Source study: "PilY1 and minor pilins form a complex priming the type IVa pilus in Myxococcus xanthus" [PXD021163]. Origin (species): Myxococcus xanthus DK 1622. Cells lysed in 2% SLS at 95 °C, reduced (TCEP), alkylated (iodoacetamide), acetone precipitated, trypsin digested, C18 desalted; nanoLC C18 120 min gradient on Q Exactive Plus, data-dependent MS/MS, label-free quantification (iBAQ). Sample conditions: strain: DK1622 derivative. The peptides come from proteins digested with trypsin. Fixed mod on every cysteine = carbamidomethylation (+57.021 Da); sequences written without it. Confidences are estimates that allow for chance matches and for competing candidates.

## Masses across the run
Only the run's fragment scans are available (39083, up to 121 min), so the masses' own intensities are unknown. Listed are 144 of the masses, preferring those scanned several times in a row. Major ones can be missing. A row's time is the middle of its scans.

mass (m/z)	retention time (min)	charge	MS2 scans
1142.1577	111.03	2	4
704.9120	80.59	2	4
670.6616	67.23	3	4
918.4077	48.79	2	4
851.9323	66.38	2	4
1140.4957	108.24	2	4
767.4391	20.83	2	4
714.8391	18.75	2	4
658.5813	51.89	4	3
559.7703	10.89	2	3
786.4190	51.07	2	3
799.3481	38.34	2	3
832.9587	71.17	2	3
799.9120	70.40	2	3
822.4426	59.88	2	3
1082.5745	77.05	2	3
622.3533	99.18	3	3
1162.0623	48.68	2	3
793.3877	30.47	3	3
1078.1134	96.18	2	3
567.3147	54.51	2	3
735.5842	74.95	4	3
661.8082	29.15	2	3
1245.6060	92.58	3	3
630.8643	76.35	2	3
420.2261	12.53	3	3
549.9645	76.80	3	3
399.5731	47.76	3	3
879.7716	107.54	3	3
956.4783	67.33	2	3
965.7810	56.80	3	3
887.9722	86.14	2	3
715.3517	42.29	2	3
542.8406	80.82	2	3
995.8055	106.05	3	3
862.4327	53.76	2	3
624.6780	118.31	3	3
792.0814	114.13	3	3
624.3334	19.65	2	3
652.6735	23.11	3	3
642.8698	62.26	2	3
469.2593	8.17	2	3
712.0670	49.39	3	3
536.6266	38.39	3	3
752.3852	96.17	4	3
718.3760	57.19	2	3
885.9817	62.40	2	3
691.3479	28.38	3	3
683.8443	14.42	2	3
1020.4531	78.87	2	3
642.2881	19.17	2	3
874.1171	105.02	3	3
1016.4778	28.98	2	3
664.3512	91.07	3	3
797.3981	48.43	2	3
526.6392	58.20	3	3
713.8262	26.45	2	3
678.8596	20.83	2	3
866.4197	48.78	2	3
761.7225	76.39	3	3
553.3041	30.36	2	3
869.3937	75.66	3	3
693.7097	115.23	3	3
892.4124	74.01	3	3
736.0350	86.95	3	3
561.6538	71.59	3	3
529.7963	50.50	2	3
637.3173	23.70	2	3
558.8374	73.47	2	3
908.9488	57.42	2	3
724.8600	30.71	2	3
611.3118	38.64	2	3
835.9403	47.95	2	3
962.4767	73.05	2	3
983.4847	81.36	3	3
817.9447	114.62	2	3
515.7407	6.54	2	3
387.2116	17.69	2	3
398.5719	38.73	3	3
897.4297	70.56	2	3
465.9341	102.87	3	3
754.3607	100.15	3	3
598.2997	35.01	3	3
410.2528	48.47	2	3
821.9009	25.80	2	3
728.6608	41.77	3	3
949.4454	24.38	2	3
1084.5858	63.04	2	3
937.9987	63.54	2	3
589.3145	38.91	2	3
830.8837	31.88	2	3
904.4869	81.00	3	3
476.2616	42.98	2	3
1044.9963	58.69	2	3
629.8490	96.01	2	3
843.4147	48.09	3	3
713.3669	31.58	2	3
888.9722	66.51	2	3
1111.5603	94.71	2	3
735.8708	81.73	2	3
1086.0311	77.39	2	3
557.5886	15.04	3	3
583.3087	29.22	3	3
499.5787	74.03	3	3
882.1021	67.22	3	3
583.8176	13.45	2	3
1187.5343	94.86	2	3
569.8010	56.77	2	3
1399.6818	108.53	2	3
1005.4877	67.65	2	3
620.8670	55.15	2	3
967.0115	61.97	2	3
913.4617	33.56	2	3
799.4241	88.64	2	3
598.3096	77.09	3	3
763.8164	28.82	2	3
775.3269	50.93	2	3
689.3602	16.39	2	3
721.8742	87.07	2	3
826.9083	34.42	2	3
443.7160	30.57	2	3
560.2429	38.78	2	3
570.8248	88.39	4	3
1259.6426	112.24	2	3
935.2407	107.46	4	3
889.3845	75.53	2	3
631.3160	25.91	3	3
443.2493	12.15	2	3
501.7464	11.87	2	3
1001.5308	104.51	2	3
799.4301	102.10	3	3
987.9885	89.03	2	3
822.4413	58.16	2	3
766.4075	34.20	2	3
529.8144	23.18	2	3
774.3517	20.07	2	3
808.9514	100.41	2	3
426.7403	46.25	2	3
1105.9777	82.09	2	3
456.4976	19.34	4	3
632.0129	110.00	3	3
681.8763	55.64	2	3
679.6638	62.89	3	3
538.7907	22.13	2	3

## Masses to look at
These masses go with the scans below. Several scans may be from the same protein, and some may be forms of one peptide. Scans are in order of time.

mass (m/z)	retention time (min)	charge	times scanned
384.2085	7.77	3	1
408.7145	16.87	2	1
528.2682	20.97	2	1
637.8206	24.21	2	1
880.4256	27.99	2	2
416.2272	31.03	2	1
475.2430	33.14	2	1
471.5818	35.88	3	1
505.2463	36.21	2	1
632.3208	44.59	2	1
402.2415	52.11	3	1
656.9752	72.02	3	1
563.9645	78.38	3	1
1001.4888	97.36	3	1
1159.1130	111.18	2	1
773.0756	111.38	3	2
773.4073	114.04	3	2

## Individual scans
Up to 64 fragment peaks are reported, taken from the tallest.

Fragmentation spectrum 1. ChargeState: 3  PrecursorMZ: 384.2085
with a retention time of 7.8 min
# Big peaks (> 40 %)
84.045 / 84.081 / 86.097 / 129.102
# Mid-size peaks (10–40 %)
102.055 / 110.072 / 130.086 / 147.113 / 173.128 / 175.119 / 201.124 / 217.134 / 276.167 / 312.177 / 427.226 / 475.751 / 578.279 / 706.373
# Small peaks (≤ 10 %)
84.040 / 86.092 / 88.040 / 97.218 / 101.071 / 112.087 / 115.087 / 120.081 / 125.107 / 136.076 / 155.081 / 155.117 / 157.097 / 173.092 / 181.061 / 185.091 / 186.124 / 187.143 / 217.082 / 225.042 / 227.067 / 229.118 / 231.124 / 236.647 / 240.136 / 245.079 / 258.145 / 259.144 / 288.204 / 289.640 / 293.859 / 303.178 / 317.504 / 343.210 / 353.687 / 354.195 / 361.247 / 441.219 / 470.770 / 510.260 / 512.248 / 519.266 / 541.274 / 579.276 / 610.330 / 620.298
Fragment annotation:
175.119 → y1 +R
312.177 → y2 +H
441.219 → y3 +E
578.279 → y4 +H
289.640 → y4^2
706.373 → y5 +K
353.687 → y5^2
427.226 → y6^2 +F
475.751 → y7^2 +P
317.504 → y7^3
519.266 → y8^2 +S
201.124 → b2 +LS
510.260 → y8-H2O^2
173.128 → a2
157.097 → internal SP-CO
185.091 → internal SP
84.045 → imm(E-H2O)
84.081 → imm(K-NH3)
86.097 → imm(L/I)
102.055 → imm(E)
110.072 → imm(H)
112.087 → imm(R-NH3)
120.081 → imm(F)
ID: LSPFKHEHR - near certain, 99%
Protein: Peptidase, M3 (Thimet oligopeptidase) family (MXAN_7104, Q1CWK6)

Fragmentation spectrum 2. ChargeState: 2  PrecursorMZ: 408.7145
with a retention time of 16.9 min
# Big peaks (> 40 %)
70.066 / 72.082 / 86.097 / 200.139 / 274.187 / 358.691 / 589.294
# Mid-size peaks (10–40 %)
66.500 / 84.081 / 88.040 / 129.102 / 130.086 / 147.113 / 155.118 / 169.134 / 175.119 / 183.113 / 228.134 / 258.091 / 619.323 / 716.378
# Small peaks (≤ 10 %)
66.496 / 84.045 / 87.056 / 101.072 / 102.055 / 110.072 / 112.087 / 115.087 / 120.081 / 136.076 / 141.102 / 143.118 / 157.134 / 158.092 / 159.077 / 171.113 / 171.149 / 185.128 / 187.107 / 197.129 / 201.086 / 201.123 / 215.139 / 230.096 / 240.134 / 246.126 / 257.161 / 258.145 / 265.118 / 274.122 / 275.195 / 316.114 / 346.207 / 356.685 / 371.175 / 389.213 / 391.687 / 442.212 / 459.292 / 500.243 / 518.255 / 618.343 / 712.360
Fragment annotation:
175.119 → y1 +R
274.187 → y2 +V
389.213 → y3 +D
518.255 → y4 +E
589.294 → y5 +A
228.134 → b2 +NI
158.092 → y1-NH3
257.161 → y2-NH3
500.243 → y4-H2O
87.056 → a1
200.139 → a2
157.134 → internal IA-CO
185.128 → internal IA
201.086 → internal AE
316.114 → internal AED
72.082 → imm(V)
84.045 → imm(E-H2O)
86.097 → imm(L/I)
88.040 → imm(D)
102.055 → imm(E)
112.087 → imm(R-NH3)
ID: NIAEDVR - near certain, 99%
Protein: Peptidase, M3 (Thimet oligopeptidase) family (MXAN_7104, Q1CWK6)

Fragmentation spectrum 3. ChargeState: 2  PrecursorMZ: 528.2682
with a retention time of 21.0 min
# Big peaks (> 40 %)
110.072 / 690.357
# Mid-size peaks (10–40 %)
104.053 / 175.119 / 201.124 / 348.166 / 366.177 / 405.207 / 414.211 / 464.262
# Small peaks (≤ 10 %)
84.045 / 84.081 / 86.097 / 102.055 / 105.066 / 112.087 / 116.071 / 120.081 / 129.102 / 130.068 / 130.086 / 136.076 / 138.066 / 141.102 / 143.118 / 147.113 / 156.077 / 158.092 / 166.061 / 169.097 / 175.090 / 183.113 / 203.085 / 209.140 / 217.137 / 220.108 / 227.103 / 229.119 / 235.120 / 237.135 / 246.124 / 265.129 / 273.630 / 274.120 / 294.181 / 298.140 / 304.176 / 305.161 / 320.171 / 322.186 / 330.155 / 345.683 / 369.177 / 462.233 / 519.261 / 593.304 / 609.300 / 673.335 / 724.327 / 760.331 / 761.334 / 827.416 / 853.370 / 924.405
Fragment annotation:
175.119 → y1 +R
322.186 → y2 +F
464.262 → y4 +AA
593.304 → y5 +E
690.357 → y6 +P
345.683 → y6^2
827.416 → y7 +H
414.211 → y7^2
229.119 → b2 +EV
366.177 → b3 +H
158.092 → y1-NH3
304.176 → y2-H2O
305.161 → y2-NH3
673.335 → y6-NH3
405.207 → y7-H2O^2
348.166 → b3-H2O
102.055 → a1
201.124 → a2
519.261 → parent-H2O^2
209.140 → internal VH-CO
227.103 → internal PE
235.120 → internal HP
237.135 → internal VH
298.140 → internal PEA
369.177 → internal PEAA
84.045 → imm(E-H2O)
110.072 → imm(H)
112.087 → imm(R-NH3)
120.081 → imm(F)
ID: EVHPEAAFR - near certain, 99%
Protein: Peptidase, M3 (Thimet oligopeptidase) family (MXAN_7104, Q1CWK6)

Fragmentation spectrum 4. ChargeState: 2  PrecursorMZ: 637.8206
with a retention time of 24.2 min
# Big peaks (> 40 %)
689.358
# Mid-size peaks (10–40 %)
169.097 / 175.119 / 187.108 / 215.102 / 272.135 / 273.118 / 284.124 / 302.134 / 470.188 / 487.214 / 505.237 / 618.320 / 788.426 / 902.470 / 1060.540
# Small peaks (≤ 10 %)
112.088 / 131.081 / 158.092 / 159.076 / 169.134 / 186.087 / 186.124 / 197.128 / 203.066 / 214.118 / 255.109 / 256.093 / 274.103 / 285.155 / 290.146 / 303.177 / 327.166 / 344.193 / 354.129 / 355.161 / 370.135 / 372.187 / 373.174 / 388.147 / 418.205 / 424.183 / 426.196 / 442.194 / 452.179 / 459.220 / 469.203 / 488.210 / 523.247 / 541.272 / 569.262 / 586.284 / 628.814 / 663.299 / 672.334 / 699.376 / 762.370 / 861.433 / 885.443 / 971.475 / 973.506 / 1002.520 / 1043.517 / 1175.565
Fragment annotation:
175.119 → y1 +R
290.146 → y2 +D
418.205 → y3 +Q
505.237 → y4 +S
618.320 → y5 +L
689.358 → y6 +A
788.426 → y7 +V
902.470 → y8 +N
973.506 → y9 +A
1060.540 → y10 +S
1175.565 → y11 +D
215.102 → b2 +VD
302.134 → b3 +S
373.174 → b4 +A
487.214 → b5 +N
586.284 → b6 +V
158.092 → y1-NH3
272.135 → y2-H2O
273.118 → y2-NH3
488.210 → y4-NH3
672.334 → y6-NH3
885.443 → y8-NH3
1043.517 → y10-NH3
284.124 → b3-H2O
355.161 → b4-H2O
469.203 → b5-H2O
470.188 → b5-NH3
569.262 → b6-NH3
187.108 → a2
459.220 → a5
628.814 → parent-H2O^2
131.081 → internal SA-CO
159.076 → internal SA
186.087 → internal AN
186.124 → internal NV-CO
203.066 → internal DS
214.118 → internal NV
256.093 → internal DSA-H2O
274.103 → internal DSA
285.155 → internal ANV
372.187 → internal SANV
388.147 → internal DSAN
112.088 → imm(R-NH3)
ID: VDSANVALSQDR - near certain, 99%
Protein: Peptidase, M3 (Thimet oligopeptidase) family (MXAN_7104, Q1CWK6)

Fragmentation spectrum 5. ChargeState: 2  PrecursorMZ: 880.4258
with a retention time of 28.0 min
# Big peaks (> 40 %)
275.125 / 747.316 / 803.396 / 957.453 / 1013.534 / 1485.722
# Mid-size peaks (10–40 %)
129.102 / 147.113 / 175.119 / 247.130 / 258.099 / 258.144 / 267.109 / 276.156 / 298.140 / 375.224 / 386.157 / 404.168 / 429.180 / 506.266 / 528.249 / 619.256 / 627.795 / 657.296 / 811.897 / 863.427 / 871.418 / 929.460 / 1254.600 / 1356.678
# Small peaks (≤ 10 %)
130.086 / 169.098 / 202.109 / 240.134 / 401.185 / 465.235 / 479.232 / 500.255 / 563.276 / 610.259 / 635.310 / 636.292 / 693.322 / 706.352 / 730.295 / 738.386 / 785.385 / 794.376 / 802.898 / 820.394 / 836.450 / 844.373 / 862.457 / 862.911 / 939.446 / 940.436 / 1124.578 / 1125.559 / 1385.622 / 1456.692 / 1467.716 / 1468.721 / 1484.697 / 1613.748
Fragment annotation:
147.113 → y1 +K
276.156 → y2 +E
375.224 → y3 +V
506.266 → y4 +M
635.310 → y5 +E
706.352 → y6 +A
803.396 → y7 +P
1013.534 → y9 +PI
1356.678 → y12 +TNQ
1485.722 → y13 +E
811.897 → y14^2 +H
275.125 → b2 +HH
404.168 → b3 +E
619.256 → b5 +TN
747.316 → b6 +Q
844.373 → b7 +P
957.453 → b8 +I
479.232 → b8^2
1125.559 → b10 +PA
563.276 → b10^2
1254.600 → b11 +E
627.795 → b11^2
1385.622 → b12 +M
693.322 → b12^2
1484.697 → b13 +V
1613.748 → b14 +E
129.102 → y1-H2O
130.086 → y1-NH3
258.144 → y2-H2O
785.385 → y7-H2O
1124.578 → y10-NH3
1467.716 → y13-H2O
1468.721 → y13-NH3
802.898 → y14-H2O^2
386.157 → b3-H2O
730.295 → b6-NH3
939.446 → b8-H2O
940.436 → b8-NH3
247.130 → a2
929.460 → a8
871.418 → parent-H2O^2
169.098 → internal PA
267.109 → internal HE
298.140 → internal PAE
429.180 → internal PAEM
528.249 → internal PAEMV
657.296 → internal PAEMVE
ID: HHETNQPIPAEMVEK - near certain, 99%
Protein: Peptidase, M3 (Thimet oligopeptidase) family (MXAN_7104, Q1CWK6)

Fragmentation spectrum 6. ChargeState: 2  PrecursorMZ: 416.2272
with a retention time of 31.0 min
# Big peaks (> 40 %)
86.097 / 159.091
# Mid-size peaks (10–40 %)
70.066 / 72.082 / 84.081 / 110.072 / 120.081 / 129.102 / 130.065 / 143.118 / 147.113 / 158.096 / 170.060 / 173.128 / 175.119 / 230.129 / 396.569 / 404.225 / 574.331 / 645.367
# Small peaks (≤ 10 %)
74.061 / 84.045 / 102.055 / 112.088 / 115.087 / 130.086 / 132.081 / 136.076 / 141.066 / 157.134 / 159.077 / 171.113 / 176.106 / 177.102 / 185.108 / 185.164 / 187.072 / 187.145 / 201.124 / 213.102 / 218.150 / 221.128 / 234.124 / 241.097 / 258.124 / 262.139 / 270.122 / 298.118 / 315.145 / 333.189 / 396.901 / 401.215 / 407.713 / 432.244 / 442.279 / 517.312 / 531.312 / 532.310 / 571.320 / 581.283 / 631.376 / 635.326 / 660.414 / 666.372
Fragment annotation:
175.119 → y1 +R
333.189 → y3 +GT
404.225 → y4 +A
517.312 → y5 +I
574.331 → y6 +G
645.367 → y7 +A
258.124 → b2 +WA
315.145 → b3 +G
230.129 → a2
407.713 → parent-NH3^2
74.061 → imm(T)
86.097 → imm(L/I)
112.088 → imm(R-NH3)
159.091 → imm(W)
ID: WAGIAGTR - near certain, 98%
Protein: Peptidase, M3 (Thimet oligopeptidase) family (MXAN_7104, Q1CWK6)

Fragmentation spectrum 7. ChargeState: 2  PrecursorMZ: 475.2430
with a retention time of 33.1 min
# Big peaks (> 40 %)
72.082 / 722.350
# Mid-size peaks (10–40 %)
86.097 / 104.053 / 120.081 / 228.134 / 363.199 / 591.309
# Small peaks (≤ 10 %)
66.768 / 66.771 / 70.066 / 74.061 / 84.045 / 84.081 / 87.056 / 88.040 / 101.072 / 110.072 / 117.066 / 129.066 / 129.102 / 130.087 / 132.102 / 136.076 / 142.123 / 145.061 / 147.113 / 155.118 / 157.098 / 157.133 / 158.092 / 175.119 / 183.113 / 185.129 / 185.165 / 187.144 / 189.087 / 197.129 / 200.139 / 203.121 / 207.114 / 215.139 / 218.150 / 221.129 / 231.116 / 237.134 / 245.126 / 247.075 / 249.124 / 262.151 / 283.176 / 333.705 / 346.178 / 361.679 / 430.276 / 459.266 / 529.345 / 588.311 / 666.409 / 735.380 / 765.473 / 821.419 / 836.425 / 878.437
Fragment annotation:
175.119 → y1 +R
262.151 → y2 +S
363.199 → y3 +T
591.309 → y5 +DI
722.350 → y6 +M
361.679 → y6^2
821.419 → y7 +V
878.437 → y8 +G
129.066 → b2 +AG
228.134 → b3 +V
158.092 → y1-NH3
245.126 → y2-NH3
101.072 → a2
200.139 → a3
129.102 → internal GV-CO
157.098 → internal GV
189.087 → internal TS
203.121 → internal VM-CO
231.116 → internal VM
247.075 → internal MD
72.082 → imm(V)
74.061 → imm(T)
86.097 → imm(L/I)
88.040 → imm(D)
104.053 → imm(M)
ID: AGVMDITSR - near certain, 99%
Protein: Peptidase, M3 (Thimet oligopeptidase) family (MXAN_7104, Q1CWK6)
Likely also present: LTFEGQVR/2 at m/z 475.26, with b2 215.139, y4 459.266, y5 588.311, y6 735.380, y7 836.425

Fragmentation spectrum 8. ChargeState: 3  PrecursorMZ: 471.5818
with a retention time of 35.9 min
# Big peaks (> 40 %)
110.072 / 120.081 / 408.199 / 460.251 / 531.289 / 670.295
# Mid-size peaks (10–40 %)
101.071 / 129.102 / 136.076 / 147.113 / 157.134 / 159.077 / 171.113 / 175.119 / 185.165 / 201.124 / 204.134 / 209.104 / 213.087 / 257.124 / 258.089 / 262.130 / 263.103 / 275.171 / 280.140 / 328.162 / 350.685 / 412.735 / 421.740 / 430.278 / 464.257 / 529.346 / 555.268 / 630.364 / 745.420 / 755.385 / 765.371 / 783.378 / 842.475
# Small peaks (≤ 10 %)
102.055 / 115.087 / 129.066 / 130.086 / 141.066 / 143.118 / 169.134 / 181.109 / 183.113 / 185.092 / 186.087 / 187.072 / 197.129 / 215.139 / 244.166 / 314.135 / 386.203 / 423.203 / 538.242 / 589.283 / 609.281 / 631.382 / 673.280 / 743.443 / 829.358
Fragment annotation:
147.113 → y1 +K
204.134 → y2 +G
275.171 → y3 +A
460.251 → y5 +GQ
531.289 → y6 +A
630.364 → y7 +V
743.443 → y8 +L
209.104 → b2 +HA
280.140 → b3 +A
408.199 → b4 +Q
555.268 → b5 +F
670.295 → b6 +D
783.378 → b7 +L
129.102 → y1-H2O
130.086 → y1-NH3
386.203 → y4-NH3
262.130 → b3-H2O
538.242 → b5-NH3
765.371 → b7-H2O
181.109 → a2
755.385 → a7
129.066 → internal AG
143.118 → internal VA-CO
171.113 → internal VA
186.087 → internal GQ
257.124 → internal AGQ
263.103 → internal FD
328.162 → internal AGQA
101.071 → imm(Q)
110.072 → imm(H)
120.081 → imm(F)
ID: HAAQFDLVAGQAGK - near certain, 99%
Protein: Peptidase, M3 (Thimet oligopeptidase) family (MXAN_7104, Q1CWK6)

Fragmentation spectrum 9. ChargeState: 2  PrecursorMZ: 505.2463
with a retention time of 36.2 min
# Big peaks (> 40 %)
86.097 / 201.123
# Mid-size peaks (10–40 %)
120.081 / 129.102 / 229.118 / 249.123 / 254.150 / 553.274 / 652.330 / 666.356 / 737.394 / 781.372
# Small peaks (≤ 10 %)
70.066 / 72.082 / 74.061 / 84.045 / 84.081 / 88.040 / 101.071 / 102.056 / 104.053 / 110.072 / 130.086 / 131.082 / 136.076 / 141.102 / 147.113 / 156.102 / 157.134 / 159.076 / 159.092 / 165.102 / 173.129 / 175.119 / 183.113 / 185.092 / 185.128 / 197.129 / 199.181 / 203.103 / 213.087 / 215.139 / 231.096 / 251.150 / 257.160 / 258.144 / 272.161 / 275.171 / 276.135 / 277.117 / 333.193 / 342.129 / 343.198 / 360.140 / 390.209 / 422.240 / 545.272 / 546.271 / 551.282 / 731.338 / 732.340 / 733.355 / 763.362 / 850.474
Fragment annotation:
147.113 → y1 +K
275.171 → y2 +Q
422.240 → y3 +F
551.282 → y4 +E
652.330 → y5 +T
781.372 → y6 +E
229.118 → b2 +DL
129.102 → y1-H2O
130.086 → y1-NH3
257.160 → y2-H2O
258.144 → y2-NH3
763.362 → y6-H2O
88.040 → a1
201.123 → a2
203.103 → internal ET-CO
213.087 → internal ET-H2O
231.096 → internal ET
249.123 → internal EF-CO
276.135 → internal FQ
277.117 → internal EF
342.129 → internal ETE-H2O
360.140 → internal ETE
74.061 → imm(T)
84.045 → imm(E-H2O)
84.081 → imm(K-NH3)
86.097 → imm(L/I)
101.071 → imm(Q)
102.056 → imm(E)
120.081 → imm(F)
ID: DLETEFQK - near certain, 99%
Protein: Peptidase, M3 (Thimet oligopeptidase) family (MXAN_7104, Q1CWK6)

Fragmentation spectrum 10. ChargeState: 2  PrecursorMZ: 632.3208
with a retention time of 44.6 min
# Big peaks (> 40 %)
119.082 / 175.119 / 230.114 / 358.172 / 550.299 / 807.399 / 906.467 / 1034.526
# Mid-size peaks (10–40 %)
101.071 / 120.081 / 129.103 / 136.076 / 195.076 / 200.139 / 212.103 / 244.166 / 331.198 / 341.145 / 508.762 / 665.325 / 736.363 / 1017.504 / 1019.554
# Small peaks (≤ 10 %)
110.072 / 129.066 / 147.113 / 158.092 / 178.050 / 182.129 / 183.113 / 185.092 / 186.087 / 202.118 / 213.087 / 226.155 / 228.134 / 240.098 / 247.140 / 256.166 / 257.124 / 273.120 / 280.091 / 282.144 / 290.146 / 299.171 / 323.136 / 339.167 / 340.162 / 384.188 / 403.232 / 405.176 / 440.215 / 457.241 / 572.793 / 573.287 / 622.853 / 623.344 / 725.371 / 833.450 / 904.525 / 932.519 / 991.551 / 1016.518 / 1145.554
Fragment annotation:
175.119 → y1 +R
290.146 → y2 +D
403.232 → y3 +I
550.299 → y4 +F
665.325 → y5 +D
736.363 → y6 +A
807.399 → y7 +A
906.467 → y8 +V
1034.526 → y9 +Q
230.114 → b2 +TQ
358.172 → b3 +Q
457.241 → b4 +V
158.092 → y1-NH3
273.120 → y2-NH3
1016.518 → y9-H2O
1017.504 → y9-NH3
508.762 → y9-H2O^2
1145.554 → y10-NH3
572.793 → y10-H2O^2
573.287 → y10-NH3^2
212.103 → b2-H2O
213.087 → b2-NH3
340.162 → b3-H2O
341.145 → b3-NH3
440.215 → b4-NH3
202.118 → a2
200.139 → internal QV-CO
228.134 → internal QV
257.124 → internal QQ
299.171 → internal QVA
405.176 → internal AADF
101.071 → imm(Q)
120.081 → imm(F)
ID: TQQVAADFIDR - near certain, 99%
Protein: Peptidase, M3 (Thimet oligopeptidase) family (MXAN_7104, Q1CWK6)

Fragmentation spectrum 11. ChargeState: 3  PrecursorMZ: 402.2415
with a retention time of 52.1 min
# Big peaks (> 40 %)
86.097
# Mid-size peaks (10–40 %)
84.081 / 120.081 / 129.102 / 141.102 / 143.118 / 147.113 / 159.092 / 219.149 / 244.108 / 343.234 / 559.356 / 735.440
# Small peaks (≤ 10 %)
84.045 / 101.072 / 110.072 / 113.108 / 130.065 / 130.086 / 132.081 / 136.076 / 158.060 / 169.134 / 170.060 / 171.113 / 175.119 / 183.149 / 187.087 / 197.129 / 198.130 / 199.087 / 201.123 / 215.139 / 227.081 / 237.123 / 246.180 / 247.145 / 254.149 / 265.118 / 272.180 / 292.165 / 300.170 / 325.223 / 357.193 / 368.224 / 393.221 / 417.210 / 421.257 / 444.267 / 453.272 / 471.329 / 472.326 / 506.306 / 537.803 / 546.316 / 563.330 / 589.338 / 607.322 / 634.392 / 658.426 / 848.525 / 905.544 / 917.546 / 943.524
Fragment annotation:
147.113 → y1 +K
246.180 → y2 +V
343.234 → y3 +P
471.329 → y4 +K
634.392 → y5 +Y
735.440 → y6 +T
368.224 → y6^2
848.525 → y7 +I
905.544 → y8 +G
453.272 → y8^2
546.316 → y9^2 +W
300.170 → b2 +IW
357.193 → b3 +G
129.102 → y1-H2O
130.086 → y1-NH3
325.223 → y3-H2O
444.267 → y8-H2O^2
537.803 → y9-NH3^2
143.118 → internal GI-CO
169.134 → internal PV-CO
171.113 → internal GI
197.129 → internal PV
215.139 → internal IT
237.123 → internal TY-CO
244.108 → internal WG
265.118 → internal TY
292.165 → internal YK
84.081 → imm(K-NH3)
86.097 → imm(L/I)
136.076 → imm(Y)
159.092 → imm(W)
198.130 → internal PV M+1
ID: IWGITYKPVK - near certain, 99%
Protein: Peptidase, M3 (Thimet oligopeptidase) family (MXAN_7104, Q1CWK6)

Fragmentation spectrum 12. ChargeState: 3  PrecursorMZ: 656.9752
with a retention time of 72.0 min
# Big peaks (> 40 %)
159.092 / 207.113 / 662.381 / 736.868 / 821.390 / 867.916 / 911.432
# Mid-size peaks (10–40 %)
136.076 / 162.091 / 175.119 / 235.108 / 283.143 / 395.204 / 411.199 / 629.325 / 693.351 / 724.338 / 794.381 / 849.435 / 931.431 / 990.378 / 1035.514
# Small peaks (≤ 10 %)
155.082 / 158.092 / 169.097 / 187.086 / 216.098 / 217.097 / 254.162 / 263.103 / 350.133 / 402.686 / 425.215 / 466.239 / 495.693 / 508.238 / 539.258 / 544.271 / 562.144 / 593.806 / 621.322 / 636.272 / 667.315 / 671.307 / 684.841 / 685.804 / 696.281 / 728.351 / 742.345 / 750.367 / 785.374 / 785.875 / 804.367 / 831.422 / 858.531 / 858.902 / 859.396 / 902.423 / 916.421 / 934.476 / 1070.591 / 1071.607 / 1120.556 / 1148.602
Fragment annotation:
175.119 → y1 +R
395.204 → y3 +YG
931.431 → y7
544.271 → y8^2 +R
593.806 → y9^2 +V
629.325 → y10^2 +A
693.351 → y11^2 +Q
736.868 → y12^2 +S
794.381 → y13^2 +D
867.916 → y14^2 +F
911.432 → y15^2 +S
235.108 → b2 +FS
158.092 → y1-NH3
684.841 → y11-NH3^2
728.351 → y12-NH3^2
785.374 → y13-H2O^2
785.875 → y13-NH3^2
859.396 → y14-NH3^2
902.423 → y15-H2O^2
217.097 → b2-H2O
207.113 → a2
216.098 → internal SQ
254.162 → internal RP
263.103 → internal FD
350.133 → internal SFD
136.076 → imm(Y)
ID: FSFDSQAVRPYFEYGR - very likely, 90%
Protein: Peptidase, M3 (Thimet oligopeptidase) family (MXAN_7104, Q1CWK6)
Likely also present: KTYDIEVWLPGQNSYR/3 at m/z 657.00, with y3 425.215, b4 508.238, y4 539.258, b5 621.322, y5 667.315, y6 724.338, b6 750.367, y7 821.390, b7 849.435, y8 934.476, b8 1035.514, y9 1120.556, b9 1148.602

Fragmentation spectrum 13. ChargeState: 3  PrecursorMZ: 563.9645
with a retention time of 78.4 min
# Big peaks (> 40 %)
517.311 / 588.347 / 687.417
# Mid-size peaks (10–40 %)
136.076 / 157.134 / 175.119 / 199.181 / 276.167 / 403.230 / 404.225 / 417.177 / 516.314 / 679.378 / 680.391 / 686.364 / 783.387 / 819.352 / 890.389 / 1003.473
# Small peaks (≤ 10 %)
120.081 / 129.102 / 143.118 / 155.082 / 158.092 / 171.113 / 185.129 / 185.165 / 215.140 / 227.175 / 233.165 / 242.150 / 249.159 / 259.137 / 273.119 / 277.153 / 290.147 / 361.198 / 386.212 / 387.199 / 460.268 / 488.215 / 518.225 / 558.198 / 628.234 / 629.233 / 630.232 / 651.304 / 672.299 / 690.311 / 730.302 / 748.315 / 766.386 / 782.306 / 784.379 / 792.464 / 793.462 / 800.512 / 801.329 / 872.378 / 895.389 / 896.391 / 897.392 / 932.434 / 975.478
Fragment annotation:
175.119 → y1 +R
276.167 → y2 +T
404.225 → y3 +Q
517.311 → y4 +L
588.347 → y5 +A
687.417 → y6 +V
488.215 → b5
690.311 → b7 +TT
819.352 → b8 +E
890.389 → b9 +A
1003.473 → b10 +L
158.092 → y1-NH3
386.212 → y3-H2O
387.199 → y3-NH3
672.299 → b7-H2O
872.378 → b9-H2O
975.478 → a10
143.118 → internal VA-CO
155.082 → internal PG
157.134 → internal AL-CO
171.113 → internal VA
185.129 → internal AL
242.150 → internal LQ
417.177 → internal PGFD
518.225 → internal PGFDT
120.081 → imm(F)
ID: APGFDTTEALVALQTR - near certain, 99%
Protein: Peptidase, M3 (Thimet oligopeptidase) family (MXAN_7104, Q1CWK6)

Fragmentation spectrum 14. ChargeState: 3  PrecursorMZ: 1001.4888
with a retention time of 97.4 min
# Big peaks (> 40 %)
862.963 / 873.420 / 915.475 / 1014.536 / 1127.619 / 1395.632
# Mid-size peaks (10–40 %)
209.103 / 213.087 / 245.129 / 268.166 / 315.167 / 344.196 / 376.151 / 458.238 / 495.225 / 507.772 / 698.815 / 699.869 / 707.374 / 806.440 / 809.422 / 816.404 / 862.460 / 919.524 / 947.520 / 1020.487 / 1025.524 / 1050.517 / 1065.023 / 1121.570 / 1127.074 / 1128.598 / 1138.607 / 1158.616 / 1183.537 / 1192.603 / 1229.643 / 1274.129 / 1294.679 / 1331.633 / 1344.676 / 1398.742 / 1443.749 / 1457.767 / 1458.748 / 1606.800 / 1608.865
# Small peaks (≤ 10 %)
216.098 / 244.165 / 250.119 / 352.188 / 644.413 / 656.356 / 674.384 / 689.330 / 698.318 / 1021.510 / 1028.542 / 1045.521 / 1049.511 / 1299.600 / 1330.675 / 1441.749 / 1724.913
Fragment annotation:
873.420 → y7
1020.487 → y8 +F
1183.537 → y9 +Y
1395.632 → y11 +PD
698.318 → y11^2
209.103 → b2 +AH
816.404 → b9
915.475 → b10 +V
458.238 → b10^2
1014.536 → b11 +V
507.772 → b11^2
1127.619 → b12 +I
1443.749 → b15 +TTN
1065.023 → b20^2
809.422 → y7-CH4SO
1331.633 → y11-CH4SO
656.356 → b14-H2O^2
213.087 → internal PD
216.098 → internal TN
245.129 → internal FP
376.151 → internal YPD
698.815 → y11^2 M+1
ID: AHPPGADGLVVITTNYPDYFPFM(+15.99)TYAK isolated at M+1 - very likely, 90%
Protein: Peptidase, M3 (Thimet oligopeptidase) family (MXAN_7104, Q1CWK6)

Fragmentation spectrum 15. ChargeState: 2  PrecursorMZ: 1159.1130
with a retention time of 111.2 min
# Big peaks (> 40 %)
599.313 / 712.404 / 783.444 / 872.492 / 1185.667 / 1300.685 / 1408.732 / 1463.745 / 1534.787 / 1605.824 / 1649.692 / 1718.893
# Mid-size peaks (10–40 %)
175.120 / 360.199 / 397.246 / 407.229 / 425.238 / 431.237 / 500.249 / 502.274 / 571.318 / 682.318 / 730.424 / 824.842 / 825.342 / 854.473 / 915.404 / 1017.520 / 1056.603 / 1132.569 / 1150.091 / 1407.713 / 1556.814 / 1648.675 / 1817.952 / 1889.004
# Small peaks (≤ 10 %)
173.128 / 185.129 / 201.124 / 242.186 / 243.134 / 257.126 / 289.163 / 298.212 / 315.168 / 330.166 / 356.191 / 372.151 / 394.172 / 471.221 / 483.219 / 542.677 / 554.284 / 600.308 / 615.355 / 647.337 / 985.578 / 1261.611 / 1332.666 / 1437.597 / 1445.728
Fragment annotation:
175.120 → y1 +R
289.163 → y2 +N
360.199 → y3 +A
431.237 → y4 +A
502.274 → y5 +A
615.355 → y6 +L
872.492 → y9 +GSL
985.578 → y10 +L
1056.603 → y11 +A
1185.667 → y12 +E
1300.685 → y13 +D
1463.745 → y14 +Y
1534.787 → y15 +A
1605.824 → y16 +A
1718.893 → y17 +L
1817.952 → y18 +V
1889.004 → y19 +A
500.249 → b5
599.313 → b6 +V
712.404 → b7 +L
783.444 → b8 +A
854.473 → b9 +A
1017.520 → b10 +Y
1132.569 → b11 +D
1261.611 → b12 +E
1332.666 → b13 +A
1445.728 → b14 +L
483.219 → b5-NH3
571.318 → a6
1150.091 → parent-H2O^2
173.128 → internal SL-CO
185.129 → internal LA
201.124 → internal SL
257.126 → internal GQA
298.212 → internal LLA
356.191 → internal GQAV
372.151 → internal DGQA
ID: KDGQAVLAAYDEALGSLLAAANR - near certain, 99%
Protein: Peptidase, M3 (Thimet oligopeptidase) family (MXAN_7104, Q1CWK6)

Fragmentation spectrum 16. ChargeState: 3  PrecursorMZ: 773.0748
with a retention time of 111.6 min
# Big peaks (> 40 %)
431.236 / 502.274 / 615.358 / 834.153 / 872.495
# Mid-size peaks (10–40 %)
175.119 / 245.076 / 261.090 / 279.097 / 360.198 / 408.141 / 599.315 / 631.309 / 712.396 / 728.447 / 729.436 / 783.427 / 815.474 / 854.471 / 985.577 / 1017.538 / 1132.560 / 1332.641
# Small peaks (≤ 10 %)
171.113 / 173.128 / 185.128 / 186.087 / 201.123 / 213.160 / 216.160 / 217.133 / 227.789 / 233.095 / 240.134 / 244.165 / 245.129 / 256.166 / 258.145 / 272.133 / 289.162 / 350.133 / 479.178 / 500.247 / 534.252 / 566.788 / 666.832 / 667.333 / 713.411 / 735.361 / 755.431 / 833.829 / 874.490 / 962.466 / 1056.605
Same neutral mass as scan 15, in a different charge state and at about the same time. Recurring here: scan 15's y2, y3, y4, y5, y6, y9, y10 and y11.
Fragment annotation:
175.119 → y1 +R
289.162 → y2 +N
360.198 → y3 +A
431.236 → y4 +A
502.274 → y5 +A
615.358 → y6 +L
728.447 → y7 +L
815.474 → y8 +S
872.495 → y9 +G
985.577 → y10 +L
1056.605 → y11 +A
500.247 → b5
599.315 → b6 +V
712.396 → b7 +L
783.427 → b8 +A
854.471 → b9 +A
1017.538 → b10 +Y
1132.560 → b11 +D
566.788 → b11^2
631.309 → b12^2 +E
1332.641 → b13 +A
666.832 → b13^2
272.133 → y2-NH3
171.113 → internal AV
173.128 → internal SL-CO
185.128 → internal LA
186.087 → internal GQ
201.123 → internal SL
213.160 → internal VL
240.134 → internal LGS-H2O
245.076 → internal DE
256.166 → internal LAA
258.145 → internal LGS
279.097 → internal YD
350.133 → internal AYD
408.141 → internal YDE
479.178 → internal AYDE
667.333 → b13^2 M+1
ID: KDGQAVLAAYDEALGSLLAAANR - near certain, 99%
Protein: Peptidase, M3 (Thimet oligopeptidase) family (MXAN_7104, Q1CWK6)

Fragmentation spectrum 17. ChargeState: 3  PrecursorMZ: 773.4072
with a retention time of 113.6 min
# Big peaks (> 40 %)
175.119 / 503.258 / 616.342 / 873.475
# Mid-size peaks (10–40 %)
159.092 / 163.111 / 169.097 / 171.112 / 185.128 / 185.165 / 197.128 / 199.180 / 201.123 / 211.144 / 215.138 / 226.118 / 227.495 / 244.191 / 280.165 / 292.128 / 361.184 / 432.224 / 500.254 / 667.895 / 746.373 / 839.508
Relative to scan 15, this peptide measures about 0.99 Da heavier. The peaks in common include that scan's b5 and y1. Shifted by that mass: that scan's y3 to 361.184, y4 to 432.224, y5 to 503.258, y6 to 616.342, y9 to 873.475.
Fragment annotation:
175.119 → y1 +R
361.184 → y3 +AN(+0.98)
432.224 → y4 +A
503.258 → y5 +A
616.342 → y6 +L
873.475 → y9 +GSL
500.254 → b5
226.118 → b2-H2O
171.112 → internal AV
185.128 → internal LA
201.123 → internal SL
ID: KDGQAVLAAYDEALGSLLAAAN(+0.98)R - very likely, 90%
Protein: Peptidase, M3 (Thimet oligopeptidase) family (MXAN_7104, Q1CWK6)

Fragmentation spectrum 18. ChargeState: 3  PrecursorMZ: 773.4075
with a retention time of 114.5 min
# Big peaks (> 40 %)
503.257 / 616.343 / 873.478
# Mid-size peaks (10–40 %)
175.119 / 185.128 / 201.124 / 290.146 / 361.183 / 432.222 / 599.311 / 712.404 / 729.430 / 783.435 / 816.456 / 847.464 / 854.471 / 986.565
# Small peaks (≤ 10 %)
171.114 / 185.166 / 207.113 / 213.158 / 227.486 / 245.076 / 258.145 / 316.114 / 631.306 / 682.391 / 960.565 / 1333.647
The same precursor as scan 17. Shared peaks include that scan's y1, y3, y4, y5, y6 and y9.
Fragment annotation:
175.119 → y1 +R
290.146 → y2 +N(+0.98)
361.183 → y3 +A
432.222 → y4 +A
503.257 → y5 +A
616.343 → y6 +L
729.430 → y7 +L
816.456 → y8 +S
873.478 → y9 +G
986.565 → y10 +L
599.311 → b6
712.404 → b7 +L
783.435 → b8 +A
854.471 → b9 +A
631.306 → b12^2 +YDE
171.114 → internal AV
185.128 → internal LA
185.166 → internal VL-CO
201.124 → internal SL
213.158 → internal VL
245.076 → internal DE
258.145 → internal LGS
316.114 → internal DEA
ID: KDGQAVLAAYDEALGSLLAAAN(+0.98)R - near certain, 99%
Protein: Peptidase, M3 (Thimet oligopeptidase) family (MXAN_7104, Q1CWK6)

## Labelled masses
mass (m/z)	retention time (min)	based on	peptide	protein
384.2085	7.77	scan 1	LSPFKHEHR	Peptidase, M3 (Thimet oligopeptidase) family (Q1CWK6)
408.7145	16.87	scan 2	NIAEDVR	Peptidase, M3 (Thimet oligopeptidase) family (Q1CWK6)
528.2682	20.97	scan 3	EVHPEAAFR	Peptidase, M3 (Thimet oligopeptidase) family (Q1CWK6)
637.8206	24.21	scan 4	VDSANVALSQDR	Peptidase, M3 (Thimet oligopeptidase) family (Q1CWK6)
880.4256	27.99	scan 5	HHETNQPIPAEMVEK	Peptidase, M3 (Thimet oligopeptidase) family (Q1CWK6)
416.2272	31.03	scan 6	WAGIAGTR	Peptidase, M3 (Thimet oligopeptidase) family (Q1CWK6)
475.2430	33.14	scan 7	AGVMDITSR	Peptidase, M3 (Thimet oligopeptidase) family (Q1CWK6)
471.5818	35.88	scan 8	HAAQFDLVAGQAGK	Peptidase, M3 (Thimet oligopeptidase) family (Q1CWK6)
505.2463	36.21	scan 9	DLETEFQK	Peptidase, M3 (Thimet oligopeptidase) family (Q1CWK6)
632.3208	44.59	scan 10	TQQVAADFIDR	Peptidase, M3 (Thimet oligopeptidase) family (Q1CWK6)
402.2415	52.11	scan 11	IWGITYKPVK	Peptidase, M3 (Thimet oligopeptidase) family (Q1CWK6)
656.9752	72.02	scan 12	FSFDSQAVRPYFEYGR	Peptidase, M3 (Thimet oligopeptidase) family (Q1CWK6)
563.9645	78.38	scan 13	APGFDTTEALVALQTR	Peptidase, M3 (Thimet oligopeptidase) family (Q1CWK6)
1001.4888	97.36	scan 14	AHPPGADGLVVITTNYPDYFPFM(+15.99)TYAK isolated at M+1	Peptidase, M3 (Thimet oligopeptidase) family (Q1CWK6)
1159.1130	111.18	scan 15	KDGQAVLAAYDEALGSLLAAANR	Peptidase, M3 (Thimet oligopeptidase) family (Q1CWK6)
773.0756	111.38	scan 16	KDGQAVLAAYDEALGSLLAAANR	Peptidase, M3 (Thimet oligopeptidase) family (Q1CWK6)
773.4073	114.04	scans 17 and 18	KDGQAVLAAYDEALGSLLAAAN(+0.98)R	Peptidase, M3 (Thimet oligopeptidase) family (Q1CWK6)

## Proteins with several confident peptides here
- Scans 1, 2, 3, 4, 5, 6, 7, 8, 9, 10, 11, 12, 13, 14, 15, 16, 17 and 18: 15 peptides of Peptidase, M3 (Thimet oligopeptidase) family (MXAN_7104, Q1CWK6). These scans cover residues 42-64, 70-78, 88-99, 160-166, 185-211, 266-276, 323-338, 341-359, 396-409, 453-460, 489-503, 533-557 and 588-595 of its 644 residues.